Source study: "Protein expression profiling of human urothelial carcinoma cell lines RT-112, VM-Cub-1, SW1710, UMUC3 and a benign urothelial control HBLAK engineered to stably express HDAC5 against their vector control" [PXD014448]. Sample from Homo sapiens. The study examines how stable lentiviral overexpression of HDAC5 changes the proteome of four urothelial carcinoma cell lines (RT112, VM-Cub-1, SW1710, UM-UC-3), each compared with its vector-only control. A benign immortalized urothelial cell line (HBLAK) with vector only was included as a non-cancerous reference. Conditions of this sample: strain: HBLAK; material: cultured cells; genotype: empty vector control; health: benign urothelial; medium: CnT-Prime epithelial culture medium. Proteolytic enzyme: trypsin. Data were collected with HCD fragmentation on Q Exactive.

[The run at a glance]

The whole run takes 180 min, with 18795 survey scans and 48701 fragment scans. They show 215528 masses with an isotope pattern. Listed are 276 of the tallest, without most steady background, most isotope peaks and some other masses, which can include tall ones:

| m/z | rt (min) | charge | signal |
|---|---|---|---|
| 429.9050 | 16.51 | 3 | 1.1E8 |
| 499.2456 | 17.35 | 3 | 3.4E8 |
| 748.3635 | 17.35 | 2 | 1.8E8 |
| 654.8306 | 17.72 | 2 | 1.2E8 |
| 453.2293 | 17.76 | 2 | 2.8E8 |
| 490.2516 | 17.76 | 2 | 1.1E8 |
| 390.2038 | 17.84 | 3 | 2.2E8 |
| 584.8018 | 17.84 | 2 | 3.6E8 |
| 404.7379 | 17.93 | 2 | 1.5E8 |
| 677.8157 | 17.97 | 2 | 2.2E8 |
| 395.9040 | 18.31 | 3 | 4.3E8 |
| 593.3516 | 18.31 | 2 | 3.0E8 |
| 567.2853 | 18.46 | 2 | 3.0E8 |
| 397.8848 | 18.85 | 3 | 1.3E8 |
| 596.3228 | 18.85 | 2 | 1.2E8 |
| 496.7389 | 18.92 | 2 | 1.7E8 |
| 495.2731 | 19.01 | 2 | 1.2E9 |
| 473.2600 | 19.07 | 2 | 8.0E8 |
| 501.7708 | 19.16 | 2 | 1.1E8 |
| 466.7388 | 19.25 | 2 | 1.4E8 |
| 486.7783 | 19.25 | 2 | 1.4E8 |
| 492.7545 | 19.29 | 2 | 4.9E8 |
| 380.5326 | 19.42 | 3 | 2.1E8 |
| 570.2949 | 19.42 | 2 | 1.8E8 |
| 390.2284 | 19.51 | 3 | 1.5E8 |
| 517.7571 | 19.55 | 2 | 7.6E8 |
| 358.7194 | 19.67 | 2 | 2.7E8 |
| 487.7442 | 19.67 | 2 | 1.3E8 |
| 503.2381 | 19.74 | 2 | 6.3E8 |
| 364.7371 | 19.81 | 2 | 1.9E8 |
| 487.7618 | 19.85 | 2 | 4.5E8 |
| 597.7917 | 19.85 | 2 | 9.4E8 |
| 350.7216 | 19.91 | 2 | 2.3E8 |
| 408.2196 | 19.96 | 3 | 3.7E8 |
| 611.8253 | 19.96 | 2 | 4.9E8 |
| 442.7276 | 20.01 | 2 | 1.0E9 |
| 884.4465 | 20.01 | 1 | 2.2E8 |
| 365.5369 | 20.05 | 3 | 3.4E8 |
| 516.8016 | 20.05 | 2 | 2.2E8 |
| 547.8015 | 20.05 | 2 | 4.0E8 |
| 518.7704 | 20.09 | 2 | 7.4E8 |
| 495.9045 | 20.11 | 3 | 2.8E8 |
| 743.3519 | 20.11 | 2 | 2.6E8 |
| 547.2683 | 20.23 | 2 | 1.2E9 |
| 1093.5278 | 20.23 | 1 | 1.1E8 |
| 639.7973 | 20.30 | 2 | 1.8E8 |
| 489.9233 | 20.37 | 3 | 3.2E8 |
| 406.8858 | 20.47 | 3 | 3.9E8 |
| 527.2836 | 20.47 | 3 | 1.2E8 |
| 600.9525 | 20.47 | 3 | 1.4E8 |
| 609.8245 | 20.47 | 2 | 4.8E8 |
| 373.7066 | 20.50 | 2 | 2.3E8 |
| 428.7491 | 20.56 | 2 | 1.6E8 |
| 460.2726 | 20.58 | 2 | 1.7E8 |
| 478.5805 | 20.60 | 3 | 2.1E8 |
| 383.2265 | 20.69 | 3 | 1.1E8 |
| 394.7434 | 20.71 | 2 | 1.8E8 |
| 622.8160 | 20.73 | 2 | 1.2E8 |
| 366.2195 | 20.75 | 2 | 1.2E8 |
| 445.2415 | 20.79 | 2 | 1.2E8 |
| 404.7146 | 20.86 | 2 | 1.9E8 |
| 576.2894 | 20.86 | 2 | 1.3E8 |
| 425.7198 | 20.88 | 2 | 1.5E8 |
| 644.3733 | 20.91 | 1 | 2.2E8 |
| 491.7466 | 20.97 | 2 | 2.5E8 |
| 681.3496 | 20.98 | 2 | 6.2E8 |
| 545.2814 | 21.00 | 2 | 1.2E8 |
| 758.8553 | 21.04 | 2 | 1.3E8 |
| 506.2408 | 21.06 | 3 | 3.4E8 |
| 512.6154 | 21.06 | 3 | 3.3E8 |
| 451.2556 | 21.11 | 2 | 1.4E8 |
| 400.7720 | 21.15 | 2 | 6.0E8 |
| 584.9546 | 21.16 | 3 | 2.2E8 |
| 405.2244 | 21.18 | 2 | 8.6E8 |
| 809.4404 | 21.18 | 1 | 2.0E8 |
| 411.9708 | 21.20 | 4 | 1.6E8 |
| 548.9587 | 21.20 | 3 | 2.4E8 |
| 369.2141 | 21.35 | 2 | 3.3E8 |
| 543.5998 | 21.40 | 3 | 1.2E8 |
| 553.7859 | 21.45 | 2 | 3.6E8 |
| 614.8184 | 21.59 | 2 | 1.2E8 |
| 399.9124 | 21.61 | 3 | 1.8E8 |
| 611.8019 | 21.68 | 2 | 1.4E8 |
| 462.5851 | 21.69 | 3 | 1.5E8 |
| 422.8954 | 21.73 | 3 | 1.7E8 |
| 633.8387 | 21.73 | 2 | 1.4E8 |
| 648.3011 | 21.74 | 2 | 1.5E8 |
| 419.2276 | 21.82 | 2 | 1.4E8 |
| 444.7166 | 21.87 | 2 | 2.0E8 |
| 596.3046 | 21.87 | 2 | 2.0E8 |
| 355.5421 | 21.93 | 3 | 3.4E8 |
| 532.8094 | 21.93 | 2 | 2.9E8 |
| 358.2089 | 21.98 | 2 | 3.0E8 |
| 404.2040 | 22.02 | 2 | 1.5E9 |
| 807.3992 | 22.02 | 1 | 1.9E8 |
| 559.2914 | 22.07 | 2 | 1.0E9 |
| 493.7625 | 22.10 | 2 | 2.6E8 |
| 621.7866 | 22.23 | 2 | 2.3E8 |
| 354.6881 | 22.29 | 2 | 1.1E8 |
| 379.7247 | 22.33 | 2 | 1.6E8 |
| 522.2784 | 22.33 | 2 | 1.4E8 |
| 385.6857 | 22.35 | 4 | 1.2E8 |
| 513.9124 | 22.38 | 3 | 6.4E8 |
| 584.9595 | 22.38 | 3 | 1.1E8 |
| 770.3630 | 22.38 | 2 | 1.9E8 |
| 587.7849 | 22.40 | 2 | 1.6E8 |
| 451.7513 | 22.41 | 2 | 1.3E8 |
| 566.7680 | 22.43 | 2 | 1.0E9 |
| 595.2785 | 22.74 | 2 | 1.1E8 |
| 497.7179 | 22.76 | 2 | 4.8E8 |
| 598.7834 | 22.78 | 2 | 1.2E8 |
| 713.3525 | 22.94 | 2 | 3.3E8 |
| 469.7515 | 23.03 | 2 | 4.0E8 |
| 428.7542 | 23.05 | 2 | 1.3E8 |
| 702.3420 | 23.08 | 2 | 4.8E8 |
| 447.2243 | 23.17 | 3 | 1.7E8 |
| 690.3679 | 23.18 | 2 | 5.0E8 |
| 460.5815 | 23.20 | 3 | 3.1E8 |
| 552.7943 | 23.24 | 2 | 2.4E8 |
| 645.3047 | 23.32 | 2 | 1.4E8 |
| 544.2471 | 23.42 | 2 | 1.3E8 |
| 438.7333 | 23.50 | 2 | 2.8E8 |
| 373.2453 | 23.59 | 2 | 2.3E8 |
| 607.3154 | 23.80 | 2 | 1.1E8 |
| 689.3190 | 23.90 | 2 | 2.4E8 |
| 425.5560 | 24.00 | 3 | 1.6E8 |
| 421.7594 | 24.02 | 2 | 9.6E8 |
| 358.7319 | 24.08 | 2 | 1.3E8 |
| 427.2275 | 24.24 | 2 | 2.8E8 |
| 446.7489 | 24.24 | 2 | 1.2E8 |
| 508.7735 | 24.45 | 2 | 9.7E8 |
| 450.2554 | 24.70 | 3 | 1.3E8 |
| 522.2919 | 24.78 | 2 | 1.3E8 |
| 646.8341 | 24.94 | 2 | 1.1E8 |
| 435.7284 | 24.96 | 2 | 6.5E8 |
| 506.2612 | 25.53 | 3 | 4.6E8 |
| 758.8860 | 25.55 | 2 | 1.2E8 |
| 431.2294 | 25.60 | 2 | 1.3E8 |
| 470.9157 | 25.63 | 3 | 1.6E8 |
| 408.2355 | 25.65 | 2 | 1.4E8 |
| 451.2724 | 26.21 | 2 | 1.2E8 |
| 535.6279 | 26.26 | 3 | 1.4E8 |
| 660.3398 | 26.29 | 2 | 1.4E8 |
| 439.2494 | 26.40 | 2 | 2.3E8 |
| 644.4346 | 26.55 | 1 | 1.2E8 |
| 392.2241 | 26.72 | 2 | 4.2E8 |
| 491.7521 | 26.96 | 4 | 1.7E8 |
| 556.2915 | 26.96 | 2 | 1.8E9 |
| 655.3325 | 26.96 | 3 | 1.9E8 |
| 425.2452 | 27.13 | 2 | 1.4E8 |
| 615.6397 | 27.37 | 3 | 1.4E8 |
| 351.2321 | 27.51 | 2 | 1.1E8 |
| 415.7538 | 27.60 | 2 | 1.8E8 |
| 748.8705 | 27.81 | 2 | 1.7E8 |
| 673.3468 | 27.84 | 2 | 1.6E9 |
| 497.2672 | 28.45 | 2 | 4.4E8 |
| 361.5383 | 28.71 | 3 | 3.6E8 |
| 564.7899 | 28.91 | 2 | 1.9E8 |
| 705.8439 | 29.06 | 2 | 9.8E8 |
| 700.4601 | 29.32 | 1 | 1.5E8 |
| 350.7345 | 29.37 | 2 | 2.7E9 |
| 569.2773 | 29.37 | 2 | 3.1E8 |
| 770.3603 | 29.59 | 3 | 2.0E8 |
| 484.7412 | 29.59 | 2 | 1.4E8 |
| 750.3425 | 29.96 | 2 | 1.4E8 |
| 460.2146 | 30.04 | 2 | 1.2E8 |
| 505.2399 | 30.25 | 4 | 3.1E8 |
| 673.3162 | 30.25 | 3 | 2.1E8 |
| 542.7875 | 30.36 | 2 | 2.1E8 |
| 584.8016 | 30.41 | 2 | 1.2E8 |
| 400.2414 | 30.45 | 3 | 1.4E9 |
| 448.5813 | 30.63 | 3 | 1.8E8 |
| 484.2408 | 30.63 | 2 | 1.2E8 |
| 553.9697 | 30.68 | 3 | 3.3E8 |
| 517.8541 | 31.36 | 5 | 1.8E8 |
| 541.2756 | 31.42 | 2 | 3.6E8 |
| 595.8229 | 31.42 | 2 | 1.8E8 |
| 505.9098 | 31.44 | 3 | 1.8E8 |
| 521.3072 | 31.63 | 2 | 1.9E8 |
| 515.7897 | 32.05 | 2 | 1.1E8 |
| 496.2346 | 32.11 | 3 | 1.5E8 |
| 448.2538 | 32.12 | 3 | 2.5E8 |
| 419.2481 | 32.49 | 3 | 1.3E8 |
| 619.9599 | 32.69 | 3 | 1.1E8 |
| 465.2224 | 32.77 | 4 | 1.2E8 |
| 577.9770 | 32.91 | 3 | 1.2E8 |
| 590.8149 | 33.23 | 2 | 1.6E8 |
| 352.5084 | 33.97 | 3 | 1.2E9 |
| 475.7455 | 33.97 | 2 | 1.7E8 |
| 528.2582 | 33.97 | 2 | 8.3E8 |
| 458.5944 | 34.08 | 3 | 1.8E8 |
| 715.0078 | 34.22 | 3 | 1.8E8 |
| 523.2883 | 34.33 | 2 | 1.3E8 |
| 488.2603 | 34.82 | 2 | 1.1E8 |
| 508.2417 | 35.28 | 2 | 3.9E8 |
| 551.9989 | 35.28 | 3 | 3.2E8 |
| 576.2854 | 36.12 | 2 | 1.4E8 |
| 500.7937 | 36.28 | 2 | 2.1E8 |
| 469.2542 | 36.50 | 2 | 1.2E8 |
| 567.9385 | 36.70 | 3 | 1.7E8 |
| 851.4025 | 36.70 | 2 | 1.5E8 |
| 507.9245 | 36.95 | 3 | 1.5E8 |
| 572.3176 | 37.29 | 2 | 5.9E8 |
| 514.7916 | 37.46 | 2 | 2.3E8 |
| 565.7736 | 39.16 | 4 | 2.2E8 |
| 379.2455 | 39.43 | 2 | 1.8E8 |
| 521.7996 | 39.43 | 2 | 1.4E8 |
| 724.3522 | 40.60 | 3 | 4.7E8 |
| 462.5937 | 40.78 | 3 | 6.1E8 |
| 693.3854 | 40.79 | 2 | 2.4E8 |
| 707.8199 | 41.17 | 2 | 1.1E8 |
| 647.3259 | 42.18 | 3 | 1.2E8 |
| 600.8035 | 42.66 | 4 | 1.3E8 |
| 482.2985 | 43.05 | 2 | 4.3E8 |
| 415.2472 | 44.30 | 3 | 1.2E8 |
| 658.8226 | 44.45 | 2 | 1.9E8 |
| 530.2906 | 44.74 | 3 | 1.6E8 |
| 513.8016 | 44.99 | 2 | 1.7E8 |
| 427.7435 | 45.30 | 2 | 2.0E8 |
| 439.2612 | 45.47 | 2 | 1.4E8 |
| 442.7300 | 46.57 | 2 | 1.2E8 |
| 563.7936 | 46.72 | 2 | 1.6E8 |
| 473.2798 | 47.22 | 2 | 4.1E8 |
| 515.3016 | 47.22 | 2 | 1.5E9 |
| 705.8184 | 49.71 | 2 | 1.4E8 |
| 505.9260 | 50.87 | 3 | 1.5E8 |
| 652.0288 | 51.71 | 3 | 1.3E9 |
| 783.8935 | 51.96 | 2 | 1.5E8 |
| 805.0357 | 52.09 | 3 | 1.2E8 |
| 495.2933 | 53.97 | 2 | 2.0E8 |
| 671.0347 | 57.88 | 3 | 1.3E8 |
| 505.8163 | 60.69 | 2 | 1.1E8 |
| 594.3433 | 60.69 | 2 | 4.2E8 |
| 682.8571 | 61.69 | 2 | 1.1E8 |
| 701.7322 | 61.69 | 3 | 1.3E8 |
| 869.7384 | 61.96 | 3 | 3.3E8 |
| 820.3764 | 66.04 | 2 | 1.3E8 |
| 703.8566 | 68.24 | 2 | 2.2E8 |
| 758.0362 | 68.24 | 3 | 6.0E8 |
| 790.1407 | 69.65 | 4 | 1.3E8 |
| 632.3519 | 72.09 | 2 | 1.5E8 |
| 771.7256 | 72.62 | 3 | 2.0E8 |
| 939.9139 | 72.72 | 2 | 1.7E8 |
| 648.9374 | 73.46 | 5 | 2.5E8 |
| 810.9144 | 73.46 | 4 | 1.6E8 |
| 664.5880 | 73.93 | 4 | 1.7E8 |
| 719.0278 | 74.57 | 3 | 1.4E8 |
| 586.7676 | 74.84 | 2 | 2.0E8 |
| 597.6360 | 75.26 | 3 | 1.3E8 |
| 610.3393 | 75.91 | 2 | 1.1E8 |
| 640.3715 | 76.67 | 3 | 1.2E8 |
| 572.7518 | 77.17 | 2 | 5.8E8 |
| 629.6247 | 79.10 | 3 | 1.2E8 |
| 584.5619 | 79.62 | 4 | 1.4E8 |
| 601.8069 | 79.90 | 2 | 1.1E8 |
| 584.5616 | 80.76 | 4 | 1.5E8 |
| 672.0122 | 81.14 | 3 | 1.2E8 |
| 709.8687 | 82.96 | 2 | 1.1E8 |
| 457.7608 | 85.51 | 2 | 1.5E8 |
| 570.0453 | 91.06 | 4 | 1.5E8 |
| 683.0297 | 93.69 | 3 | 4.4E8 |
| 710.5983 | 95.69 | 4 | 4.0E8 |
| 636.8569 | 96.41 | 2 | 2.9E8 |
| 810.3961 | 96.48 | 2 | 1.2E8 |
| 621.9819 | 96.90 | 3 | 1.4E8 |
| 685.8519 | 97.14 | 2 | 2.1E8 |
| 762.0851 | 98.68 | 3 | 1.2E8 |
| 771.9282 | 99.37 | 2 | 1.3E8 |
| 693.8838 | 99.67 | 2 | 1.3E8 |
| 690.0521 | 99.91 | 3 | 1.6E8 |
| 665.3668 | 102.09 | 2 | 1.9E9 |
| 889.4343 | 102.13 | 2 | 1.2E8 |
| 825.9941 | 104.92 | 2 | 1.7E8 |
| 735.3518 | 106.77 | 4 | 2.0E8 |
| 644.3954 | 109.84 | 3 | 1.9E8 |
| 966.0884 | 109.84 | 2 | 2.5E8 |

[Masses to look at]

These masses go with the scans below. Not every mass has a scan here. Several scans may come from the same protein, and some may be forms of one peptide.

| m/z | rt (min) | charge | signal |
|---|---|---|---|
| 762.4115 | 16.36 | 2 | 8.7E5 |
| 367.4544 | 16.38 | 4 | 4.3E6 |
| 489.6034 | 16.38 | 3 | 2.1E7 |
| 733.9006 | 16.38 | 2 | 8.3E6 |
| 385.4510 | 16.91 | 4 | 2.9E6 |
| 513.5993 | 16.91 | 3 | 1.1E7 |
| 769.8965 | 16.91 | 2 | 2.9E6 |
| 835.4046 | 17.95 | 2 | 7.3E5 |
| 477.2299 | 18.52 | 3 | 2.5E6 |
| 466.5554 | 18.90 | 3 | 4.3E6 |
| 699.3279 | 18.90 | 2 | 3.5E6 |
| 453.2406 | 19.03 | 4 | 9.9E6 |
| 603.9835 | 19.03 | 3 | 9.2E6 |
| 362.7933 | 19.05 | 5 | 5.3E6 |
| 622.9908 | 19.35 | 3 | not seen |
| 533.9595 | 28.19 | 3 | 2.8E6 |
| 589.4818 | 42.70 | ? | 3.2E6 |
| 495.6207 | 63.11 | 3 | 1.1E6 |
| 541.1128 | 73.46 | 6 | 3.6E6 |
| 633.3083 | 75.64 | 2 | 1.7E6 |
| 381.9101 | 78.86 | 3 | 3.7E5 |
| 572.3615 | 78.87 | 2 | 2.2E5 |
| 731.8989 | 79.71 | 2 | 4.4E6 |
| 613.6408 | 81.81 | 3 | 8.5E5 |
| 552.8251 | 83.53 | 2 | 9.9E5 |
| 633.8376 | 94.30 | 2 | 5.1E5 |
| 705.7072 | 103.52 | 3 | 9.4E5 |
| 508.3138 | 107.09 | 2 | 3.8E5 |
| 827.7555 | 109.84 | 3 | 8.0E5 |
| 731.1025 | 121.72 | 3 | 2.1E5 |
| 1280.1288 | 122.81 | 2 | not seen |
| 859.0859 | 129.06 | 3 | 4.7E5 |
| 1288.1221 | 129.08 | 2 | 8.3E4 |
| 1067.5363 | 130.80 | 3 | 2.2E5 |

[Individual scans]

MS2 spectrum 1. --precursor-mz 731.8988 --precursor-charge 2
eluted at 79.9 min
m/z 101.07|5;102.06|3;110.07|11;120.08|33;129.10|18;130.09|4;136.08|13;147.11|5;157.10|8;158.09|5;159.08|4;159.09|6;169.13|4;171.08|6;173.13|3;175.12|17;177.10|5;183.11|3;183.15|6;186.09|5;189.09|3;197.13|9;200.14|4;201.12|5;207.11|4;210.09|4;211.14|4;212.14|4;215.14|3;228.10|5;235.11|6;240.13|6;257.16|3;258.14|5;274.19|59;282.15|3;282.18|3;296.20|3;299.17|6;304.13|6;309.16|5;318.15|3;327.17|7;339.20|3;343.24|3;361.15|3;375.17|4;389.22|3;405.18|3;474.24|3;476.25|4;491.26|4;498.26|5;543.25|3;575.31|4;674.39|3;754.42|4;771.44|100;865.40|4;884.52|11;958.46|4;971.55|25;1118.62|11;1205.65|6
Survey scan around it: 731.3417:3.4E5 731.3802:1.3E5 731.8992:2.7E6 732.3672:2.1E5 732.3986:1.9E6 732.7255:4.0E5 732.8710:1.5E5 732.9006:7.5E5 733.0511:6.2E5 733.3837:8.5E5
What it could be:
- VGTSFSIPVVSDVR: confident
Protein: Ribosomal RNA small subunit methyltransferase NEP1 (EMG1, Q92979)
Labelled peaks:
mz,ion
120.08,imm(F)
129.10,a2
157.10,b2
158.09,y1-NH3
159.08,internal GT
169.13,internal PV-CO
171.08,internal TS-H2O
173.13,internal SI-CO
175.12,y1
183.11,internal SI-H2O
183.15,internal IP-CO
189.09,internal TS
197.13,internal PV
201.12,internal SI
207.11,internal SF-CO
211.14,internal IP
235.11,internal SF
240.13,b3-H2O
257.16,y2-NH3
258.14,b3
274.19,y2
296.20,internal PVV
327.17,b4-H2O
389.22,y3
474.24,b5-H2O
476.25,y4
498.26,internal PVVSD
575.31,y5
674.39,y6
754.42,y7-NH3
771.44,y7
884.52,y8
971.55,y9
1118.62,y10
1205.65,y11

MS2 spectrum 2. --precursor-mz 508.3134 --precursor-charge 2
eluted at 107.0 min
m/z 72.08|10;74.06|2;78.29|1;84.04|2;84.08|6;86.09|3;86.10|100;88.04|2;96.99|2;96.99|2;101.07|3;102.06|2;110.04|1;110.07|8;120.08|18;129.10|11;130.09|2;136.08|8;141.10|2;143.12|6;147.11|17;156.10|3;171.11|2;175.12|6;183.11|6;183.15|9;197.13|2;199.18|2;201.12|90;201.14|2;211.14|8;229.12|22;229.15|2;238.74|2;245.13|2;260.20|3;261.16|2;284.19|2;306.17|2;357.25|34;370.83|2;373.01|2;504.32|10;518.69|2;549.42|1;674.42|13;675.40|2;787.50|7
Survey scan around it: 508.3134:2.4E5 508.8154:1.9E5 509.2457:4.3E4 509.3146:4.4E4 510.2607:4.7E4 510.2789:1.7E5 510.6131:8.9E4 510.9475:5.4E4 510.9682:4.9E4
What it could be:
- DILGIFPIK: confident
Protein: Very-long-chain (3R)-3-hydroxyacyl-CoA dehydratase 4 (HACD4, Q5VWC8)
Labelled peaks:
mz,ion
84.08,imm(K-NH3)
86.10,imm(L/I)
88.04,a1
120.08,imm(F)
129.10,y1-H2O
130.09,y1-NH3
143.12,internal LG-CO
147.11,y1
171.11,internal LG
183.15,internal PI-CO
201.12,a2
211.14,internal PI
229.12,b2
245.13,internal FP
260.20,y2
261.16,internal IF
284.19,internal ILG
357.25,y3
504.32,y4
674.42,y6
787.50,y7

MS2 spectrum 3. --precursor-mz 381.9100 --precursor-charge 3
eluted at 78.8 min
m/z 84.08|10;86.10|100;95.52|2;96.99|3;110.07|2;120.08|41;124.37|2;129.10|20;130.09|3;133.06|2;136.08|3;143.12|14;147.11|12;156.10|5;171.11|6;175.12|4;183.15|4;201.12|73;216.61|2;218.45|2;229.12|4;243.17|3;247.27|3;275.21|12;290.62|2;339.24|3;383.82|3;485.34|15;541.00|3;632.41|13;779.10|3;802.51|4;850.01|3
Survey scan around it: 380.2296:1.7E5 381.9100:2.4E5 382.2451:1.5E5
Compared with scan 2, the neutral mass is about 128.10 Da heavier. The peaks in common include scan 2's b2 and y1. Shifted by that mass: scan 2's y3 to 485.34 (y4 here), y4 to 632.41 (y5 here), y6 to 802.51 (y7 here).
What it could be:
- DILGIFPIKK: confident
Protein: Very-long-chain (3R)-3-hydroxyacyl-CoA dehydratase 4 (HACD4, Q5VWC8)
Labelled peaks:
mz,ion
84.08,imm(K-NH3)
86.10,imm(L/I)
120.08,imm(F)
129.10,y1-H2O
130.09,y1-NH3
143.12,internal LG-CO
147.11,y1
171.11,internal LG
201.12,a2
229.12,b2
243.17,y4^2+
275.21,y2
485.34,y4
632.41,y5
802.51,y7

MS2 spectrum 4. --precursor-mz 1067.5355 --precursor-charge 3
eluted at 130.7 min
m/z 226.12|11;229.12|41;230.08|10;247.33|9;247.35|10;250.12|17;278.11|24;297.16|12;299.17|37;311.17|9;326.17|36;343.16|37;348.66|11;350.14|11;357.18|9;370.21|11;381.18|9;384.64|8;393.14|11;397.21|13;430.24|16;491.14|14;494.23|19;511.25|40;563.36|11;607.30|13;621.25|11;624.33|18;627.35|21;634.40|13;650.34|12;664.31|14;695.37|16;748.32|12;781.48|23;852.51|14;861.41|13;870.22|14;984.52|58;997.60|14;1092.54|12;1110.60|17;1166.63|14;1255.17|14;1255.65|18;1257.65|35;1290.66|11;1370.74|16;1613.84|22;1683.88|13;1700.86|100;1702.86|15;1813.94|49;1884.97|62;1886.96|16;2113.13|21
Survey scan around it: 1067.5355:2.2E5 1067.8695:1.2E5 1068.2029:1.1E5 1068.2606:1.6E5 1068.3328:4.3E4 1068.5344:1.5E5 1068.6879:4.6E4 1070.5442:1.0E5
What it could be:
- LDNYDAPDIAN(deam)IAISNELFEEAFAIFRK: leaning
- LDNYDAPDIANIAISNELFEEAFAIFRK at M+1: doubtful
Protein: Clathrin heavy chain 1 (CLTC, Q00610)
Labelled peaks under the best match:
mz,ion
229.12,b2
230.08,internal DN
250.12,internal NY-CO
278.11,internal NY
326.17,internal PDI
343.16,b3
357.18,internal NEL
393.14,internal DNY
397.21,internal APDI
563.36,y4
621.25,b5
634.40,y5
781.48,y6
852.51,y7
1110.60,y9
1255.17,y22^2+
1257.65,y10
1290.66,y23^2+
1370.74,y11
1613.84,y13
1700.86,y14
1813.94,y15
1884.97,y16
2113.13,y18

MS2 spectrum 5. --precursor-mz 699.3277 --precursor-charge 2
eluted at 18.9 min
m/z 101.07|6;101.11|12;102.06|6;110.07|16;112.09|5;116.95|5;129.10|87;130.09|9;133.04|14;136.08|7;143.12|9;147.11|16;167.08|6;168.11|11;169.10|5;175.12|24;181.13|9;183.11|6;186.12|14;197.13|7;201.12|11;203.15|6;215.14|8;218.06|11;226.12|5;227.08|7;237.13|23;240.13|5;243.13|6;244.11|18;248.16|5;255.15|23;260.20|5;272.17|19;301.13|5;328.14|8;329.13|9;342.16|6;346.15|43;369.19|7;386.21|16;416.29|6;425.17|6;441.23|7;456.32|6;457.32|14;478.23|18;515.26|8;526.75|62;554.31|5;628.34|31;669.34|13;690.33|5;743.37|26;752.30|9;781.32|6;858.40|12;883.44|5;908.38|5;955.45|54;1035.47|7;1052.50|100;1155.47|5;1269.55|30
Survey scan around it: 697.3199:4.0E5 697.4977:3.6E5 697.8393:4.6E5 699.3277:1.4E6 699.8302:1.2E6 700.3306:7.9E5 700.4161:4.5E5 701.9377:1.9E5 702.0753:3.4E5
What it could be:
- KGC(cam)PPDDIENPR: confident
Protein: Integrin beta-1 (ITGB1, P05556)
Labelled peaks:
mz,ion
101.11,a1
102.06,imm(E)
112.09,imm(R-NH3)
133.04,imm(C(cam))
168.11,b2-H2O
169.10,b2-NH3
175.12,y1
186.12,b2
215.14,internal IE-CO
218.06,internal GC(cam)
243.13,internal IE
255.15,y2-NH3
272.17,y2
328.14,b6^2+
329.13,b3-NH3
346.15,b3
369.19,y3-NH3
386.21,y3
425.17,internal PPDD
478.23,y8^2+
515.26,y4
526.75,y9^2+
628.34,y5
743.37,y6
752.30,b7-H2O
858.40,y7
955.45,y8
1035.47,y9-NH3
1052.50,y9
1269.55,y11

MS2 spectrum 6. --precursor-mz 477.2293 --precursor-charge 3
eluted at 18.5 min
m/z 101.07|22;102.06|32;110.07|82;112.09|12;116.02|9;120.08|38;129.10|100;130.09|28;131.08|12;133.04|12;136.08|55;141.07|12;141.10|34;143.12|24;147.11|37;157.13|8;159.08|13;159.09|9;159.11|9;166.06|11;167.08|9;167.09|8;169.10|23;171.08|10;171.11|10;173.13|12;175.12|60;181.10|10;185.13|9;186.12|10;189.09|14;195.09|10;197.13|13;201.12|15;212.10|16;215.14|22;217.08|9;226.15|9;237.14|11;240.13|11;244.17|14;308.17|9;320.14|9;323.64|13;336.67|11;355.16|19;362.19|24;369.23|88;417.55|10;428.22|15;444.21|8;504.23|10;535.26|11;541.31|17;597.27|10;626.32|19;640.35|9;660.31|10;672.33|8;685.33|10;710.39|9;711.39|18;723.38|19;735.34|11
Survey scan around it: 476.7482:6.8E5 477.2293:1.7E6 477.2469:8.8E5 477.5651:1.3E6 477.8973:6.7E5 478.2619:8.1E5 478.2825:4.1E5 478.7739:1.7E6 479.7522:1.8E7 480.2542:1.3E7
What it could be:
- (cam)-KGDEC(cam)ELLGHSK: doubtful
- K(cam)GDEC(cam)ELLGHSK: doubtful
Protein: Elongation factor Tu, mitochondrial (TUFM, P49411), if the peptide is right
Labelled peaks under the best match:
mz,ion
102.06,imm(E)
110.07,imm(H)
129.10,y1-H2O
130.09,y1-NH3
133.04,imm(C(cam))
147.11,y1
171.08,b3-NH3^2+
186.12,b1
428.22,y4
541.31,y5

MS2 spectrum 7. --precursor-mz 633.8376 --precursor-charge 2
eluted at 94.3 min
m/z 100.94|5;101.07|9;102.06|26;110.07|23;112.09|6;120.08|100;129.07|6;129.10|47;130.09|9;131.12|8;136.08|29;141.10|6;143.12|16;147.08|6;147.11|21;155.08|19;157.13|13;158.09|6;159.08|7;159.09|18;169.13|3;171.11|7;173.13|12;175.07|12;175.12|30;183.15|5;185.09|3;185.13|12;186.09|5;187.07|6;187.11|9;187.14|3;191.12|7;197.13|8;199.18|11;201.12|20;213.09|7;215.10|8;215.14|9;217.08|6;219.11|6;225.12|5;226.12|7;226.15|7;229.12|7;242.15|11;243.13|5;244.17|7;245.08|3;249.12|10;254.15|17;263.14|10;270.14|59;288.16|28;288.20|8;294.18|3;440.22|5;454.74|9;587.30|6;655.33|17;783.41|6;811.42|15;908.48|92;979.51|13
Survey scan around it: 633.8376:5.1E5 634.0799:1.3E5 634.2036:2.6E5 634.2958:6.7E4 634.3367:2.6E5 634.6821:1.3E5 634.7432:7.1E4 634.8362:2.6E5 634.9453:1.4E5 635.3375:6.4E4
What it could be:
- SSLAPGVWFFR: confident
Protein: Glucose-6-phosphate exchanger SLC37A2 (SLC37A2, Q8TED4)
Labelled peaks:
mz,ion
112.09,imm(R-NH3)
120.08,imm(F)
147.08,a2
155.08,internal PG
157.13,internal LA-CO
158.09,y1-NH3
159.09,imm(W)
173.13,internal SL-CO
175.07,b2
175.12,y1
185.13,internal LA
201.12,internal SL
226.12,internal APG
254.15,internal PGV
270.14,b3-H2O
288.16,b3
454.74,y7^2+
587.30,internal PGVWF
655.33,y4
811.42,y6
908.48,y7
979.51,y8

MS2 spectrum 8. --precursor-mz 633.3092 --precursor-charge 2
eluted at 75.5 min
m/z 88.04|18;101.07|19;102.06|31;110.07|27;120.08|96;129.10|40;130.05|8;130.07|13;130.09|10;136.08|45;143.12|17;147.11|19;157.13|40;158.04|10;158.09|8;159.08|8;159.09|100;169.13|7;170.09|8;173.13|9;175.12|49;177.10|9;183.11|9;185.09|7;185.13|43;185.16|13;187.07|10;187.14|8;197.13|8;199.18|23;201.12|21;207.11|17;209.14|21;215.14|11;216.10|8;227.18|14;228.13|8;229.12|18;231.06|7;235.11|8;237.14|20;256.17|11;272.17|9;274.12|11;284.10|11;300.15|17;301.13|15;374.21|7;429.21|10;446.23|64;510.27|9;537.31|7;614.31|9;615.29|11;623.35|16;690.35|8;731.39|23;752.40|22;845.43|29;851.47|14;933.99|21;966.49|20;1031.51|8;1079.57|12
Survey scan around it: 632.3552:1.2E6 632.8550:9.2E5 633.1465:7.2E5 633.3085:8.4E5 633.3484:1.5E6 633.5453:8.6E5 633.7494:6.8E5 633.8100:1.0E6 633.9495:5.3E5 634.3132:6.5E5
What it could be:
- FSWNVWPSSR: confident
Protein: Protein transport protein Sec23A (SEC23A, Q15436) (or a close relative)
Labelled peaks:
mz,ion
120.08,imm(F)
158.09,y1-NH3
159.09,imm(W)
175.12,y1
207.11,a2
235.11,b2
429.21,y4-NH3
446.23,y4
615.29,y5-NH3
731.39,y6
845.43,y7
1031.51,y8
Probably co-isolated: LALDVEIATYR (2+), giving b2 185.13, y4 510.27, y5 623.35, y6 752.40, y7 851.47, y8 966.49, y9 1079.57

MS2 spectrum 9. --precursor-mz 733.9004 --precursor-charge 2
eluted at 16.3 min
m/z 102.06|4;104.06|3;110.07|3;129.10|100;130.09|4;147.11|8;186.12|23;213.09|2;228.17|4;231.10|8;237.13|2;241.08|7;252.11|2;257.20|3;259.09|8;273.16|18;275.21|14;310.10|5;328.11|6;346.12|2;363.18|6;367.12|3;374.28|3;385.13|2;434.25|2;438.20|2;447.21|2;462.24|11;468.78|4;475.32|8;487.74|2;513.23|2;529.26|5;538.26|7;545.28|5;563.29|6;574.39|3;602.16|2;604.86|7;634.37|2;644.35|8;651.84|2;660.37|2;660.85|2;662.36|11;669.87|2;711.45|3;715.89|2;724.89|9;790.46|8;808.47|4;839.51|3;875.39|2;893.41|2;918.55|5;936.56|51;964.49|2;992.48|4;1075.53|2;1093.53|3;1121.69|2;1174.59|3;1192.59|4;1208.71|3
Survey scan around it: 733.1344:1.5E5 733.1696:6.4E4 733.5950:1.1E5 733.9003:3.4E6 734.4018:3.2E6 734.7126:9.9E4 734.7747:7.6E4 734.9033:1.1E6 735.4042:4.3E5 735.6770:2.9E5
What it could be:
- EESGKPGAHVTVKK: confident
Protein: Heterogeneous nuclear ribonucleoproteins A2/B1 (HNRNPA2B1, P22626)
Labelled peaks:
mz,ion
102.06,a1
110.07,imm(H)
129.10,y1-H2O
130.09,y1-NH3
147.11,y1
186.12,internal GK
228.17,internal VK
231.10,a2
237.13,internal HV
241.08,b2-H2O
257.20,y2-H2O
259.09,b2
273.16,internal SGK
275.21,y2
328.11,b3-H2O
346.12,b3
363.18,internal PGAH
374.28,y3
385.13,b4-H2O
438.20,b9-H2O^2+
447.21,b9^2+
462.24,internal PGAHV
468.78,y9^2+
475.32,y4
487.74,b10-H2O^2+
513.23,b5-H2O
538.26,b11-H2O^2+
563.29,internal PGAHVT
574.39,y5
604.86,y12^2+
651.84,b13-H2O^2+
660.37,y13-H2O^2+
660.85,b13^2+
711.45,y6
724.89,precursor-H2O^2+
839.51,y8
875.39,b9-H2O
893.41,b9
918.55,y9-H2O
936.56,y9
964.49,a10
992.48,b10
1093.53,b11
1121.69,y11
1174.59,b12-H2O
1192.59,b12
1208.71,y12

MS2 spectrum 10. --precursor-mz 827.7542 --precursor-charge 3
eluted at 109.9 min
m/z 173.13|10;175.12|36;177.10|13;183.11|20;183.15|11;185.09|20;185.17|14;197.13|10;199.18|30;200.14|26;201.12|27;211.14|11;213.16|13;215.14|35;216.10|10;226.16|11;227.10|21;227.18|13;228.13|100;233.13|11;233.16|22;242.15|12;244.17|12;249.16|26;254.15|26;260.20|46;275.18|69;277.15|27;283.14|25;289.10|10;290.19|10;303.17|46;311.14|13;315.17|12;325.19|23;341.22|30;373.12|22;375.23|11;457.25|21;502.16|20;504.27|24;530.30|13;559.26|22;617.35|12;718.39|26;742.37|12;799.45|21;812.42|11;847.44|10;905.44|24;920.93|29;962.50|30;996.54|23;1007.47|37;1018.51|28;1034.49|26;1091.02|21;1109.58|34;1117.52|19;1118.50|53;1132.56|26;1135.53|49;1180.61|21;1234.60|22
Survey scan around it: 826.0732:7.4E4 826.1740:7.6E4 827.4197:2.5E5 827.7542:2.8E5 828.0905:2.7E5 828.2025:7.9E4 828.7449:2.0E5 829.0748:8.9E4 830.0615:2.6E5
What it could be:
- YPGVIYVPEPWAFYTLHVSSR: fairly confident
Protein: Ceroid-lipofuscinosis neuronal protein 6 (CLN6, Q9NWW5)
Labelled peaks:
mz,ion
175.12,y1
233.13,a2
530.30,b5
799.45,y7
962.50,y8
1018.51,b9
1109.58,y9
1180.61,y10

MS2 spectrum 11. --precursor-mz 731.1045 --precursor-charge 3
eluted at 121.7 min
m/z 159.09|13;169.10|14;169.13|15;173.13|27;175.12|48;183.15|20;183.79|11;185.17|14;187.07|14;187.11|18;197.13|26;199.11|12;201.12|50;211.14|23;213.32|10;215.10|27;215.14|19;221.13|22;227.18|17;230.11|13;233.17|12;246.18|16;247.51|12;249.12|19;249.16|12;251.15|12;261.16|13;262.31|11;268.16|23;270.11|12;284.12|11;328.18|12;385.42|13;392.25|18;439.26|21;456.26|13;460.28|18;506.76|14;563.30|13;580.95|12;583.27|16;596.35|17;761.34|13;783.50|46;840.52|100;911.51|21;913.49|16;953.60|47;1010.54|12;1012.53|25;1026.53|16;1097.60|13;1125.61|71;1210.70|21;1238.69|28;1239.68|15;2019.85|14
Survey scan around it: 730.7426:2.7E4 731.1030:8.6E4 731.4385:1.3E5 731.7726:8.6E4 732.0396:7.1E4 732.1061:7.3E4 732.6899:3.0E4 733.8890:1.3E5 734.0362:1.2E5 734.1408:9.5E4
What it could be:
- VDC(cam)TALRPVLILGPLLDVVK: fairly confident
Protein: Disks large homolog 5 (DLG5, Q8TDM6)
Labelled peaks:
mz,ion
173.13,y3^2+
187.11,a2
215.10,b2
246.18,y2
268.16,internal LGP
328.18,internal LDV
392.25,y7^2+
439.26,internal PLLD
460.28,y4
506.76,b9^2+
563.30,b10^2+
783.50,y7
840.52,y8
953.60,y9
1012.53,b9
1125.61,b10
1210.70,a11
1238.69,b11

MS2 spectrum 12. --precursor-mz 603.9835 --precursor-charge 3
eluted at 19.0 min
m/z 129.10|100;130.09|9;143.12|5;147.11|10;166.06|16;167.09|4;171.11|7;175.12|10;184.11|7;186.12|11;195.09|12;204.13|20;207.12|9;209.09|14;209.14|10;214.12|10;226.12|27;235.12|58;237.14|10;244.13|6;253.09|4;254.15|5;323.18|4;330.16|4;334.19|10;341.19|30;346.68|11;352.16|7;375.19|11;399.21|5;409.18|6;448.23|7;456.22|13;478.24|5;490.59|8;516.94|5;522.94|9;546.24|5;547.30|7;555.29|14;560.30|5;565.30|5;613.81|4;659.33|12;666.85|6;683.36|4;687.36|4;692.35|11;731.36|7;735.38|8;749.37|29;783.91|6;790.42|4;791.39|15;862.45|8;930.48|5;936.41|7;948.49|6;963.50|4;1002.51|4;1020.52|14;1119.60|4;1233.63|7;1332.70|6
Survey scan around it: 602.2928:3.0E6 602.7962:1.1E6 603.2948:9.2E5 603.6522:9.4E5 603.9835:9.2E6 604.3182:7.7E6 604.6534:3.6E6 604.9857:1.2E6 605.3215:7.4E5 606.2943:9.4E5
What it could be:
- DKPHVNVGTIGHVDHGK: confident
Protein: Elongation factor Tu, mitochondrial (TUFM, P49411)
Labelled peaks:
mz,ion
129.10,y1-H2O
130.09,y1-NH3
143.12,internal IG-CO
147.11,y1
167.09,internal GH-CO
171.11,internal IG
186.12,y2-H2O
195.09,internal GH
204.13,y2
207.12,internal PH-CO
209.14,internal HV-CO
214.12,internal VN
226.12,b2-H2O
235.12,internal PH
237.14,internal HV
244.13,b2
253.09,internal DH
323.18,y3-H2O
334.19,internal PHV
341.19,y3
346.68,y6^2+
352.16,internal HVD
375.19,y7^2+
409.18,internal GHVD
448.23,internal PHVN
456.22,y4
478.24,b4
490.59,y14^3+
522.94,y15^3+
555.29,y5
560.30,y11^2+
666.85,y13^2+
692.35,y6
731.36,y7-H2O
735.38,b14^2+
749.37,y7
783.91,y15^2+
790.42,b7
862.45,y8
930.48,b9-H2O
948.49,b9
963.50,y9
1002.51,y10-H2O
1020.52,y10
1233.63,y12
1332.70,y13

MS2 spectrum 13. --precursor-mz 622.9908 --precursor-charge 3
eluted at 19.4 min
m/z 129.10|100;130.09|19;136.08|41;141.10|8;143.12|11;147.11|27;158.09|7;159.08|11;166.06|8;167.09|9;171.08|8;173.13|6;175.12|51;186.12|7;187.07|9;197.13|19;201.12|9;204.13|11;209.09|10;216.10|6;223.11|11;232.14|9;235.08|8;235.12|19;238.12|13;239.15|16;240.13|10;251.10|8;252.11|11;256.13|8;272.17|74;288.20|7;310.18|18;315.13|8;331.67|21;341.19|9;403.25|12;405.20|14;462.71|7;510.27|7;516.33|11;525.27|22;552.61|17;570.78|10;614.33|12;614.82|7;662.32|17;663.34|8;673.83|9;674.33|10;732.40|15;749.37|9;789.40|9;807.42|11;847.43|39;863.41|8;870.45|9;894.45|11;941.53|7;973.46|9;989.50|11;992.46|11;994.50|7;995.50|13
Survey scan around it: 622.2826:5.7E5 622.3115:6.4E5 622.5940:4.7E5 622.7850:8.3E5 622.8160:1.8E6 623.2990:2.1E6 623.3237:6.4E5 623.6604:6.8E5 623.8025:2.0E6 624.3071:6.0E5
What it could be:
- DKPH(cam)VNVGTIGHVDHGK: doubtful
- (cam)-DKPHVNVGTIGHVDHGK: doubtful
- DK(cam)PHVNVGTIGHVDHGK: doubtful
Protein: Elongation factor Tu, mitochondrial (TUFM, P49411), if the peptide is right
Labelled peaks under the best match:
mz,ion
129.10,y1-H2O
130.09,y1-NH3
147.11,y1
186.12,y2-H2O
204.13,y2
341.19,y3
674.33,y6-H2O
749.37,y7
847.43,b7

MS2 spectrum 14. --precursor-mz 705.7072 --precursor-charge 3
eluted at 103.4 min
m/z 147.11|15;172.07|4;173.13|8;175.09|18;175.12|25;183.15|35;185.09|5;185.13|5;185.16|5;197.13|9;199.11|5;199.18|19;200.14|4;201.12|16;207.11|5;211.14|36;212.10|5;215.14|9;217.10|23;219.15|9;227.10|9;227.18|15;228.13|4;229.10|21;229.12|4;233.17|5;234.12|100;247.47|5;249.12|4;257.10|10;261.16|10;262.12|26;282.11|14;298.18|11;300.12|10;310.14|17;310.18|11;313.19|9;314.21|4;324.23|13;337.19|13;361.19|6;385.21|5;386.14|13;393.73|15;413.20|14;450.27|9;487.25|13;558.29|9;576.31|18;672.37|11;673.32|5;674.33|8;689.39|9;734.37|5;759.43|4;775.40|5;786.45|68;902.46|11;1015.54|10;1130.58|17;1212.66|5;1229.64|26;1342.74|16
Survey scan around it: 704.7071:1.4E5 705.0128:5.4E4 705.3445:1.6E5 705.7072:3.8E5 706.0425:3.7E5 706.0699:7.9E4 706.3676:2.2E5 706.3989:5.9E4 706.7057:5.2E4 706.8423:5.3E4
What it could be:
- NFVDSPIIVDITKDTFYK: confident
Protein: Lysosomal acid glucosylceramidase (GBA1, P04062)
Labelled peaks:
mz,ion
147.11,y1
234.12,a2
262.12,b2
282.11,internal DSP-H2O
298.18,internal SPI
300.12,internal DSP
310.18,y2
324.23,internal PII
361.19,b3
413.20,internal DSPI
558.29,y4
673.32,y5
902.46,y7
1015.54,y8
1130.58,y9
1229.64,y10
1342.74,y11

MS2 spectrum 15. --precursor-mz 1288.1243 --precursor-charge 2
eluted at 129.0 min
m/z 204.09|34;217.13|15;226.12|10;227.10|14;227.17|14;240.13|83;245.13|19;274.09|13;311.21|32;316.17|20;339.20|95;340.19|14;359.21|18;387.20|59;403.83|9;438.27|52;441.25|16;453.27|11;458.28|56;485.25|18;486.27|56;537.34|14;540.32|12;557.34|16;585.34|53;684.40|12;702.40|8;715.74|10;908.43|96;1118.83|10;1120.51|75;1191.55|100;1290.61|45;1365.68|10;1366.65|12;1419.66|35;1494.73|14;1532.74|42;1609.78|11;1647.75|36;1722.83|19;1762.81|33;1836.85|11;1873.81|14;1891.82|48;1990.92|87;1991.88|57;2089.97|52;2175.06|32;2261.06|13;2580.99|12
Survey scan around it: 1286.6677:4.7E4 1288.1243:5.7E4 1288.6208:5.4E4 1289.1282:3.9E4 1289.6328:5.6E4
What it could be:
- FPAAVVVEDDLEVAPDFFEYFR: confident
Protein: Alpha-1,3-mannosyl-glycoprotein 2-beta-N-acetylglucosaminyltransferase (MGAT1, P26572)
Labelled peaks:
mz,ion
217.13,a2
240.13,internal PAA
245.13,b2
316.17,b3
339.20,internal PAAV
359.21,a4
387.20,b4
438.27,internal PAAVV
458.28,a5
485.25,y3
486.27,b5
537.34,internal PAAVVV
557.34,a6
585.34,b6
684.40,b7
908.43,y6
1120.51,y8
1191.55,y9
1290.61,y10
1419.66,y11
1532.74,y12
1762.81,y14
1873.81,y15-H2O
1891.82,y15
1990.92,y16
2089.97,y17

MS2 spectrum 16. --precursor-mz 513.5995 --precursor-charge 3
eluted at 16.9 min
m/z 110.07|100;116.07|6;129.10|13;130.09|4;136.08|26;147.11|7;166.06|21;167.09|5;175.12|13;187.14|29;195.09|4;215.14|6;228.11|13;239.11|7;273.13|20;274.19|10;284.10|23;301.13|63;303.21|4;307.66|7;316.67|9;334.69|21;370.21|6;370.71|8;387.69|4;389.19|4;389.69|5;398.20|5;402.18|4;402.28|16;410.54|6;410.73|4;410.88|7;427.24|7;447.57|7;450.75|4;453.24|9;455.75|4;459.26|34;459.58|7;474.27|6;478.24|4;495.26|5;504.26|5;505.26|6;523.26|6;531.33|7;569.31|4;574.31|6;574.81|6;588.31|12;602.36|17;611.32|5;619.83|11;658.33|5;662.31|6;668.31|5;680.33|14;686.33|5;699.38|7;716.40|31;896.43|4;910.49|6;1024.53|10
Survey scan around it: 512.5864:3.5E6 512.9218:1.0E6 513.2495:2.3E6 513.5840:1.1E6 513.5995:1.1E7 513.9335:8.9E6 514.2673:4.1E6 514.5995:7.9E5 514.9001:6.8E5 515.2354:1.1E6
What it could be:
- YHTINGHNAEVRK: confident
Protein: Heterogeneous nuclear ribonucleoproteins A2/B1 (HNRNPA2B1, P22626)
Labelled peaks:
mz,ion
110.07,imm(H)
129.10,y1-H2O
130.09,y1-NH3
136.08,imm(Y)
147.11,y1
167.09,internal GH-CO
187.14,internal TI-CO
195.09,internal GH
215.14,internal TI
239.11,internal HT
273.13,a2
301.13,b2
303.21,y2
402.18,b3
402.28,y3
427.24,y7^2+
455.75,y8^2+
504.26,y9-NH3^2+
531.33,y4
569.31,y10^2+
602.36,y5
611.32,y11-NH3^2+
619.83,y11^2+
658.33,a6
668.31,b6-H2O
686.33,b6
699.38,y6-NH3
716.40,y6
910.49,y8
1024.53,y9

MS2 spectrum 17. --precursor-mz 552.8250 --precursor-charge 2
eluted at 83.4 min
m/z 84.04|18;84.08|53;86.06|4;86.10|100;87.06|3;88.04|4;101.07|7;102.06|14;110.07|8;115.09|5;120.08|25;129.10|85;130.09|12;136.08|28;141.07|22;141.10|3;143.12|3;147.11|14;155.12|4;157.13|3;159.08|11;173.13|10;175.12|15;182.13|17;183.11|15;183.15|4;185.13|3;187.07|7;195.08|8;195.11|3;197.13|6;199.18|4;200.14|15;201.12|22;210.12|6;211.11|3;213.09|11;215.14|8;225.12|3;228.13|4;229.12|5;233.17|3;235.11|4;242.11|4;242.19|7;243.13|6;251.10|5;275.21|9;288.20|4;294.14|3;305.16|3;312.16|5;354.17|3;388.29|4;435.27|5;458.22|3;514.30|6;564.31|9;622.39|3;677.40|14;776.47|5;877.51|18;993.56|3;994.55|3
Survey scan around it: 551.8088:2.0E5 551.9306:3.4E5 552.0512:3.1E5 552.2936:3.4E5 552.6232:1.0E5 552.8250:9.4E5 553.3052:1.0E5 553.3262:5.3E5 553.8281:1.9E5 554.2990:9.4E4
What it could be:
- QVTVLELFR: confident
Protein: Solute carrier family 2, facilitated glucose transporter member 14 (SLC2A14, Q8TDB8) (or a close relative)
Labelled peaks:
mz,ion
84.04,imm(E-H2O)
86.10,imm(L/I)
101.07,a1
102.06,imm(E)
120.08,imm(F)
175.12,y1
200.14,a2
210.12,b2-H2O
211.11,b2-NH3
228.13,b2
305.16,y2-NH3
312.16,b3-NH3
435.27,y3
564.31,y4
677.40,y5
776.47,y6
877.51,y7

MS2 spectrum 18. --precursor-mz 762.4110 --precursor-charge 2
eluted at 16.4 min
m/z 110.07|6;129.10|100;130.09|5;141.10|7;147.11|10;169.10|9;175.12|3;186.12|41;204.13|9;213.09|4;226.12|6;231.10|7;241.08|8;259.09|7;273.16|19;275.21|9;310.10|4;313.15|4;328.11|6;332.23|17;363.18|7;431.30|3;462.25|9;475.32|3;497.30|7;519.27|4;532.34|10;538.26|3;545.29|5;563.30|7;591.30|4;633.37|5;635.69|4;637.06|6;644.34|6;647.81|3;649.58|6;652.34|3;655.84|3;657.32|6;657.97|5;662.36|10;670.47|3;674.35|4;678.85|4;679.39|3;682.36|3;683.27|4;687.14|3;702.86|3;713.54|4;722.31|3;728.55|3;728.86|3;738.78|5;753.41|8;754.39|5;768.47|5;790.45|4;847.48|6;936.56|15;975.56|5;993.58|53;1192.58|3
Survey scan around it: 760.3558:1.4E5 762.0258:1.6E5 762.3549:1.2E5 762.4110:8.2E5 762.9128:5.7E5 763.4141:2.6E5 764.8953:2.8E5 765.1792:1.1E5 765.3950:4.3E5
Relative to scan 9, the neutral mass is about 57.02 Da heavier. The peaks in common include that scan's b2 and y1. Shifted by that mass: scan 9's y2 to 332.23, y3 to 431.30, y4 to 532.34, y6 to 768.47, y9 to 993.58.
What it could be:
- EESGKPGAHVTVK(cam)K: leaning
Protein: Heterogeneous nuclear ribonucleoproteins A2/B1 (HNRNPA2B1, P22626), if the peptide is right
Labelled peaks:
mz,ion
110.07,imm(H)
129.10,y1-H2O
130.09,y1-NH3
147.11,y1
226.12,internal PGA
231.10,a2
241.08,b2-H2O
259.09,b2
273.16,internal SGK
328.11,b3-H2O
332.23,y2
363.18,internal PGAH
431.30,y3
462.25,internal PGAHV
497.30,y9^2+
532.34,y4
538.26,b11-H2O^2+
633.37,y12^2+
753.41,precursor-H2O^2+
768.47,y6
993.58,y9

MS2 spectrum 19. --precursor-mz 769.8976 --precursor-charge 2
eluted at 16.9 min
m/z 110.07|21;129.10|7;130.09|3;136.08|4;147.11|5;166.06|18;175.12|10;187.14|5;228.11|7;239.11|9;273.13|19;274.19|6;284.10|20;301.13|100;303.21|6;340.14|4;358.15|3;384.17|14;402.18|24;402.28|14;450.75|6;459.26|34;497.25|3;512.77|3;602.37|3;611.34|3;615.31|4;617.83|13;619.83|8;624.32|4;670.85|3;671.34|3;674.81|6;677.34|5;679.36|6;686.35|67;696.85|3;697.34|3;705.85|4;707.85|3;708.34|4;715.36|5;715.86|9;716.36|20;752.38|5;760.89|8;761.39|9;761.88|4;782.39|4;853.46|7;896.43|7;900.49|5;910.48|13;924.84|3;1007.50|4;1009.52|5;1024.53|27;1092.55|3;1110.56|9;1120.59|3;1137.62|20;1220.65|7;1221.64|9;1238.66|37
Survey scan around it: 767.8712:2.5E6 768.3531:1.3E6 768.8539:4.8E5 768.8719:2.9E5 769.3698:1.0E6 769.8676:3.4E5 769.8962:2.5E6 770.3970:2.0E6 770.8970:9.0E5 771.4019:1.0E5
Same neutral mass as scan 16, in a different charge state and at about the same time. Shared peaks include that scan's b2, b3, y1, y2, y3, y8, y9 and y11^2+.
What it could be:
- YHTINGHNAEVRK: confident
Protein: Heterogeneous nuclear ribonucleoproteins A2/B1 (HNRNPA2B1, P22626)
Labelled peaks:
mz,ion
110.07,imm(H)
129.10,y1-H2O
130.09,y1-NH3
136.08,imm(Y)
147.11,y1
239.11,internal HT
273.13,a2
301.13,b2
303.21,y2
384.17,b3-H2O
402.18,b3
402.28,y3
497.25,b4-H2O
512.77,y9^2+
619.83,y11^2+
679.36,y12-H2O^2+
696.85,b12^2+
760.89,precursor-H2O^2+
761.39,precursor-H2O^2+ isotope
853.46,y7
910.48,y8
1007.50,y9-NH3
1024.53,y9
1120.59,y10-NH3
1137.62,y10
1220.65,y11-H2O
1221.64,y11-NH3
1238.66,y11

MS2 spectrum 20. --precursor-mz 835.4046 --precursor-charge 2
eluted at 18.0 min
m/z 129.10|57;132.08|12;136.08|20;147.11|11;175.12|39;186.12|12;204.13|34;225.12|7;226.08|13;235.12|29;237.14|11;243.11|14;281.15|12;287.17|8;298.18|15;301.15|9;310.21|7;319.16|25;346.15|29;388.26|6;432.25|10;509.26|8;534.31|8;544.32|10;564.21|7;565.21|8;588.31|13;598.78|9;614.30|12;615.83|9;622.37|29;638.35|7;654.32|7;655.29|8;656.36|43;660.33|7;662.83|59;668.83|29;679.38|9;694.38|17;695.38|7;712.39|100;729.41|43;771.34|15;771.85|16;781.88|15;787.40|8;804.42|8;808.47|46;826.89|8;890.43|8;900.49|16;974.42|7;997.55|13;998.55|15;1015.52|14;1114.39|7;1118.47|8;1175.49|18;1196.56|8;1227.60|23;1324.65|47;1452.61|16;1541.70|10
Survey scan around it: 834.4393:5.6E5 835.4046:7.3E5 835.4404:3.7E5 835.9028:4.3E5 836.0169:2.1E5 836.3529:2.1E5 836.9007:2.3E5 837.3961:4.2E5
Compared with scan 5, the neutral mass is about 272.15 Da heavier. The peaks in common include that scan's b2 and b3. Moved by the same mass: scan 5's y2 to 544.32 (y5 here), y4 to 787.40 (y7 here), y5 to 900.49 (y8 here), y6 to 1015.52 (y9 here), y8 to 1227.60 (y11 here).
What it could be:
- KGC(cam)PPDDIENPRGSK: confident
Protein: Integrin beta-1 (ITGB1, P05556)
Labelled peaks:
mz,ion
129.10,y1-H2O
147.11,y1
186.12,b2
346.15,b3
544.32,y5
614.30,y11^2+
655.29,b6
662.83,y12^2+
787.40,y7
826.89,precursor-NH3^2+
900.49,y8
1015.52,y9
1227.60,y11
1324.65,y12
1541.70,y14

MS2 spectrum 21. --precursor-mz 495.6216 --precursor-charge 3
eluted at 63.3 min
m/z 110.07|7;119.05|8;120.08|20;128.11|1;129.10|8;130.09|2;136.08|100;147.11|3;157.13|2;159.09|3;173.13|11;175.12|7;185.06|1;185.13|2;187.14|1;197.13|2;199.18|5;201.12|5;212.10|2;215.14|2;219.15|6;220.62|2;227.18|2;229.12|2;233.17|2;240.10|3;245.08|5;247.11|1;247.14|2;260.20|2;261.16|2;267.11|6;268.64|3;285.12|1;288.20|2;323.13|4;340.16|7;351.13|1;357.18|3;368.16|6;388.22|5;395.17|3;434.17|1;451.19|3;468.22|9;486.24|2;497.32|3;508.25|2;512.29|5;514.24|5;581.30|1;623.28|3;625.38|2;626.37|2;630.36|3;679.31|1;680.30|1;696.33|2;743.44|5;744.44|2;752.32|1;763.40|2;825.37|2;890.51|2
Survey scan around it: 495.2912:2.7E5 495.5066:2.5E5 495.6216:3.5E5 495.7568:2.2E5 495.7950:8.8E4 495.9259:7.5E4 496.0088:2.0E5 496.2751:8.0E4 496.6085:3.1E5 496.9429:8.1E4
What it could be:
- NRNELAETLALLK: fairly confident
Protein: Remodeling and spacing factor 1 (RSF1, Q96T23)
Labelled peaks:
mz,ion
129.10,y1-H2O
130.09,y1-NH3
147.11,y1
187.14,y3^2+
260.20,y2
486.24,a4
514.24,b4

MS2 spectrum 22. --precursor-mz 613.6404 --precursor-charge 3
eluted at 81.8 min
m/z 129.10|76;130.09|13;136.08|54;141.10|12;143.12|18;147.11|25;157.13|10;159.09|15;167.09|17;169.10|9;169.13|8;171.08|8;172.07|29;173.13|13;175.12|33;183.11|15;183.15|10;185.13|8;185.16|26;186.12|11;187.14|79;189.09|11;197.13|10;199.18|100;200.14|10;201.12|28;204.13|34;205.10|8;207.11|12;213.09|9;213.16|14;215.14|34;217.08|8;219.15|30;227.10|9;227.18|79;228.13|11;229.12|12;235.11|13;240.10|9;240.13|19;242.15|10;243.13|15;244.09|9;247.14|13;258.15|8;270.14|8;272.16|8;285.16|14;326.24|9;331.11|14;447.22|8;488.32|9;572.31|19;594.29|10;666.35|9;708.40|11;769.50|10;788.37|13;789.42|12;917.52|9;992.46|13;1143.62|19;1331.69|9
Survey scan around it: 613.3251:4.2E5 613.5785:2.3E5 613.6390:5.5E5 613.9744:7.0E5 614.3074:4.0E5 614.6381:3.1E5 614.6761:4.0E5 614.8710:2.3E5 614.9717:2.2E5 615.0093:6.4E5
What it could be:
- LLVFSTDAGFH(cam)FAGDGK: fairly confident
Protein: Integrin beta-1 (ITGB1, P05556)
Labelled peaks:
mz,ion
129.10,y1-H2O
130.09,y1-NH3
147.11,y1
186.12,y2-H2O
199.18,a2
204.13,y2
227.18,b2
244.09,internal DAG
326.24,b3
447.22,y5
594.29,y6
788.37,y7
992.46,y9

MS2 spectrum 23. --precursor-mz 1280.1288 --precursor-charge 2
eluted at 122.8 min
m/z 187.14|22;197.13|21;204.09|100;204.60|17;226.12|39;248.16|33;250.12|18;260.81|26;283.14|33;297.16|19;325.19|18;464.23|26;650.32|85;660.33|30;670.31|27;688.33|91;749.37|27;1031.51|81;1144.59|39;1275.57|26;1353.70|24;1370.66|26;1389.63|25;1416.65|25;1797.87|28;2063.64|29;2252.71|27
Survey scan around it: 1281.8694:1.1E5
What it could be:
- (pyro)-QYGDKIIEELQDLGPQVWSETK: fairly confident
Protein: Protein OS-9 (OS9, Q13438)
Labelled peaks:
mz,ion
226.12,internal PQ
248.16,y2
283.14,internal GPQ
464.23,y4
650.32,y5
660.33,a6
670.31,b6-H2O
688.33,b6
749.37,y6
1031.51,y9
1144.59,y10
1370.66,y12-NH3

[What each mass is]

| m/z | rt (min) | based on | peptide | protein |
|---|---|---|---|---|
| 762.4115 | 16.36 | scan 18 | EESGKPGAHVTVK(cam)K (uncertain) | HNRNPA2B1, if the peptide is right |
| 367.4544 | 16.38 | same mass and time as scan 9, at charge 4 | EESGKPGAHVTVKK | HNRNPA2B1 |
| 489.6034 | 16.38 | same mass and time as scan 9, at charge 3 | EESGKPGAHVTVKK | HNRNPA2B1 |
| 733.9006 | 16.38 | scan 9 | EESGKPGAHVTVKK | HNRNPA2B1 |
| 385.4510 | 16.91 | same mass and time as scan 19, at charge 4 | YHTINGHNAEVRK | HNRNPA2B1 |
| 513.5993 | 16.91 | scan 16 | YHTINGHNAEVRK | HNRNPA2B1 |
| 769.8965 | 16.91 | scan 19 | YHTINGHNAEVRK | HNRNPA2B1 |
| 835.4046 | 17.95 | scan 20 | KGC(cam)PPDDIENPRGSK | ITGB1 |
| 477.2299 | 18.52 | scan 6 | (cam)-KGDEC(cam)ELLGHSK (only a guess) | TUFM, if the peptide is right |
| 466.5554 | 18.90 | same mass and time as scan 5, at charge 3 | KGC(cam)PPDDIENPR | ITGB1 |
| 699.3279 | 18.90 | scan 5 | KGC(cam)PPDDIENPR | ITGB1 |
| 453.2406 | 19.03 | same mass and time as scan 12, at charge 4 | DKPHVNVGTIGHVDHGK | TUFM |
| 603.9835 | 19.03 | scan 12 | DKPHVNVGTIGHVDHGK | TUFM |
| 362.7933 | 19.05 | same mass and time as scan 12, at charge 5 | DKPHVNVGTIGHVDHGK | TUFM |
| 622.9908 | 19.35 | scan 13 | DKPH(cam)VNVGTIGHVDHGK (only a guess) | TUFM, if the peptide is right |
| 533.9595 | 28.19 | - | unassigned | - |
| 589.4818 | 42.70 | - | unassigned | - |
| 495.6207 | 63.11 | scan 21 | NRNELAETLALLK | RSF1 |
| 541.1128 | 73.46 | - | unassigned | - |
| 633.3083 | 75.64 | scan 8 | FSWNVWPSSR | SEC23A (or a close relative) |
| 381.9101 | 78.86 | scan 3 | DILGIFPIKK | HACD4 |
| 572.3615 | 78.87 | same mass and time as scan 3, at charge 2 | DILGIFPIKK | HACD4 |
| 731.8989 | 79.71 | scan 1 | VGTSFSIPVVSDVR | EMG1 |
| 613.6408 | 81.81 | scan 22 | LLVFSTDAGFH(cam)FAGDGK | ITGB1 |
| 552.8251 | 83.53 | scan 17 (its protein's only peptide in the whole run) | QVTVLELFR | SLC2A14 (or a close relative) (rests on one peptide) |
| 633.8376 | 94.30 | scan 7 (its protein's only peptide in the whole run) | SSLAPGVWFFR | SLC37A2 (rests on one peptide) |
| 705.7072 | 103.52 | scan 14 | NFVDSPIIVDITKDTFYK | GBA1 |
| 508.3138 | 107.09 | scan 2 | DILGIFPIK | HACD4 |
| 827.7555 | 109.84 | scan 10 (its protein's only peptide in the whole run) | YPGVIYVPEPWAFYTLHVSSR | CLN6 (rests on one peptide) |
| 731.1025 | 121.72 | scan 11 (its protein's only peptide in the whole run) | VDC(cam)TALRPVLILGPLLDVVK | DLG5 (rests on one peptide) |
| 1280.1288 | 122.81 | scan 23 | (pyro)-QYGDKIIEELQDLGPQVWSETK | OS9 |
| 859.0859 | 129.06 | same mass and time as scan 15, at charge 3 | FPAAVVVEDDLEVAPDFFEYFR | MGAT1 |
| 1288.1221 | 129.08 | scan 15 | FPAAVVVEDDLEVAPDFFEYFR | MGAT1 |
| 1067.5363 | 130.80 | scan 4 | LDNYDAPDIAN(deam)IAISNELFEEAFAIFRK (uncertain) | CLTC |

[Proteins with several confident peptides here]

- Scans 2 and 3: 2 peptides of Very-long-chain (3R)-3-hydroxyacyl-CoA dehydratase 4 (HACD4, Q5VWC8). These scans cover residues 220-229 of its 232 residues.
- Scans 5, 20 and 22: 3 peptides of Integrin beta-1 (ITGB1, P05556). These scans cover residues 73-87 and 273-289 of its 798 residues.
- Scans 9, 16 and 19: 2 peptides of Heterogeneous nuclear ribonucleoproteins A2/B1 (HNRNPA2B1, P22626). These scans cover residues 100-113 and 174-186 of its 353 residues. Scan 18 may belong here too.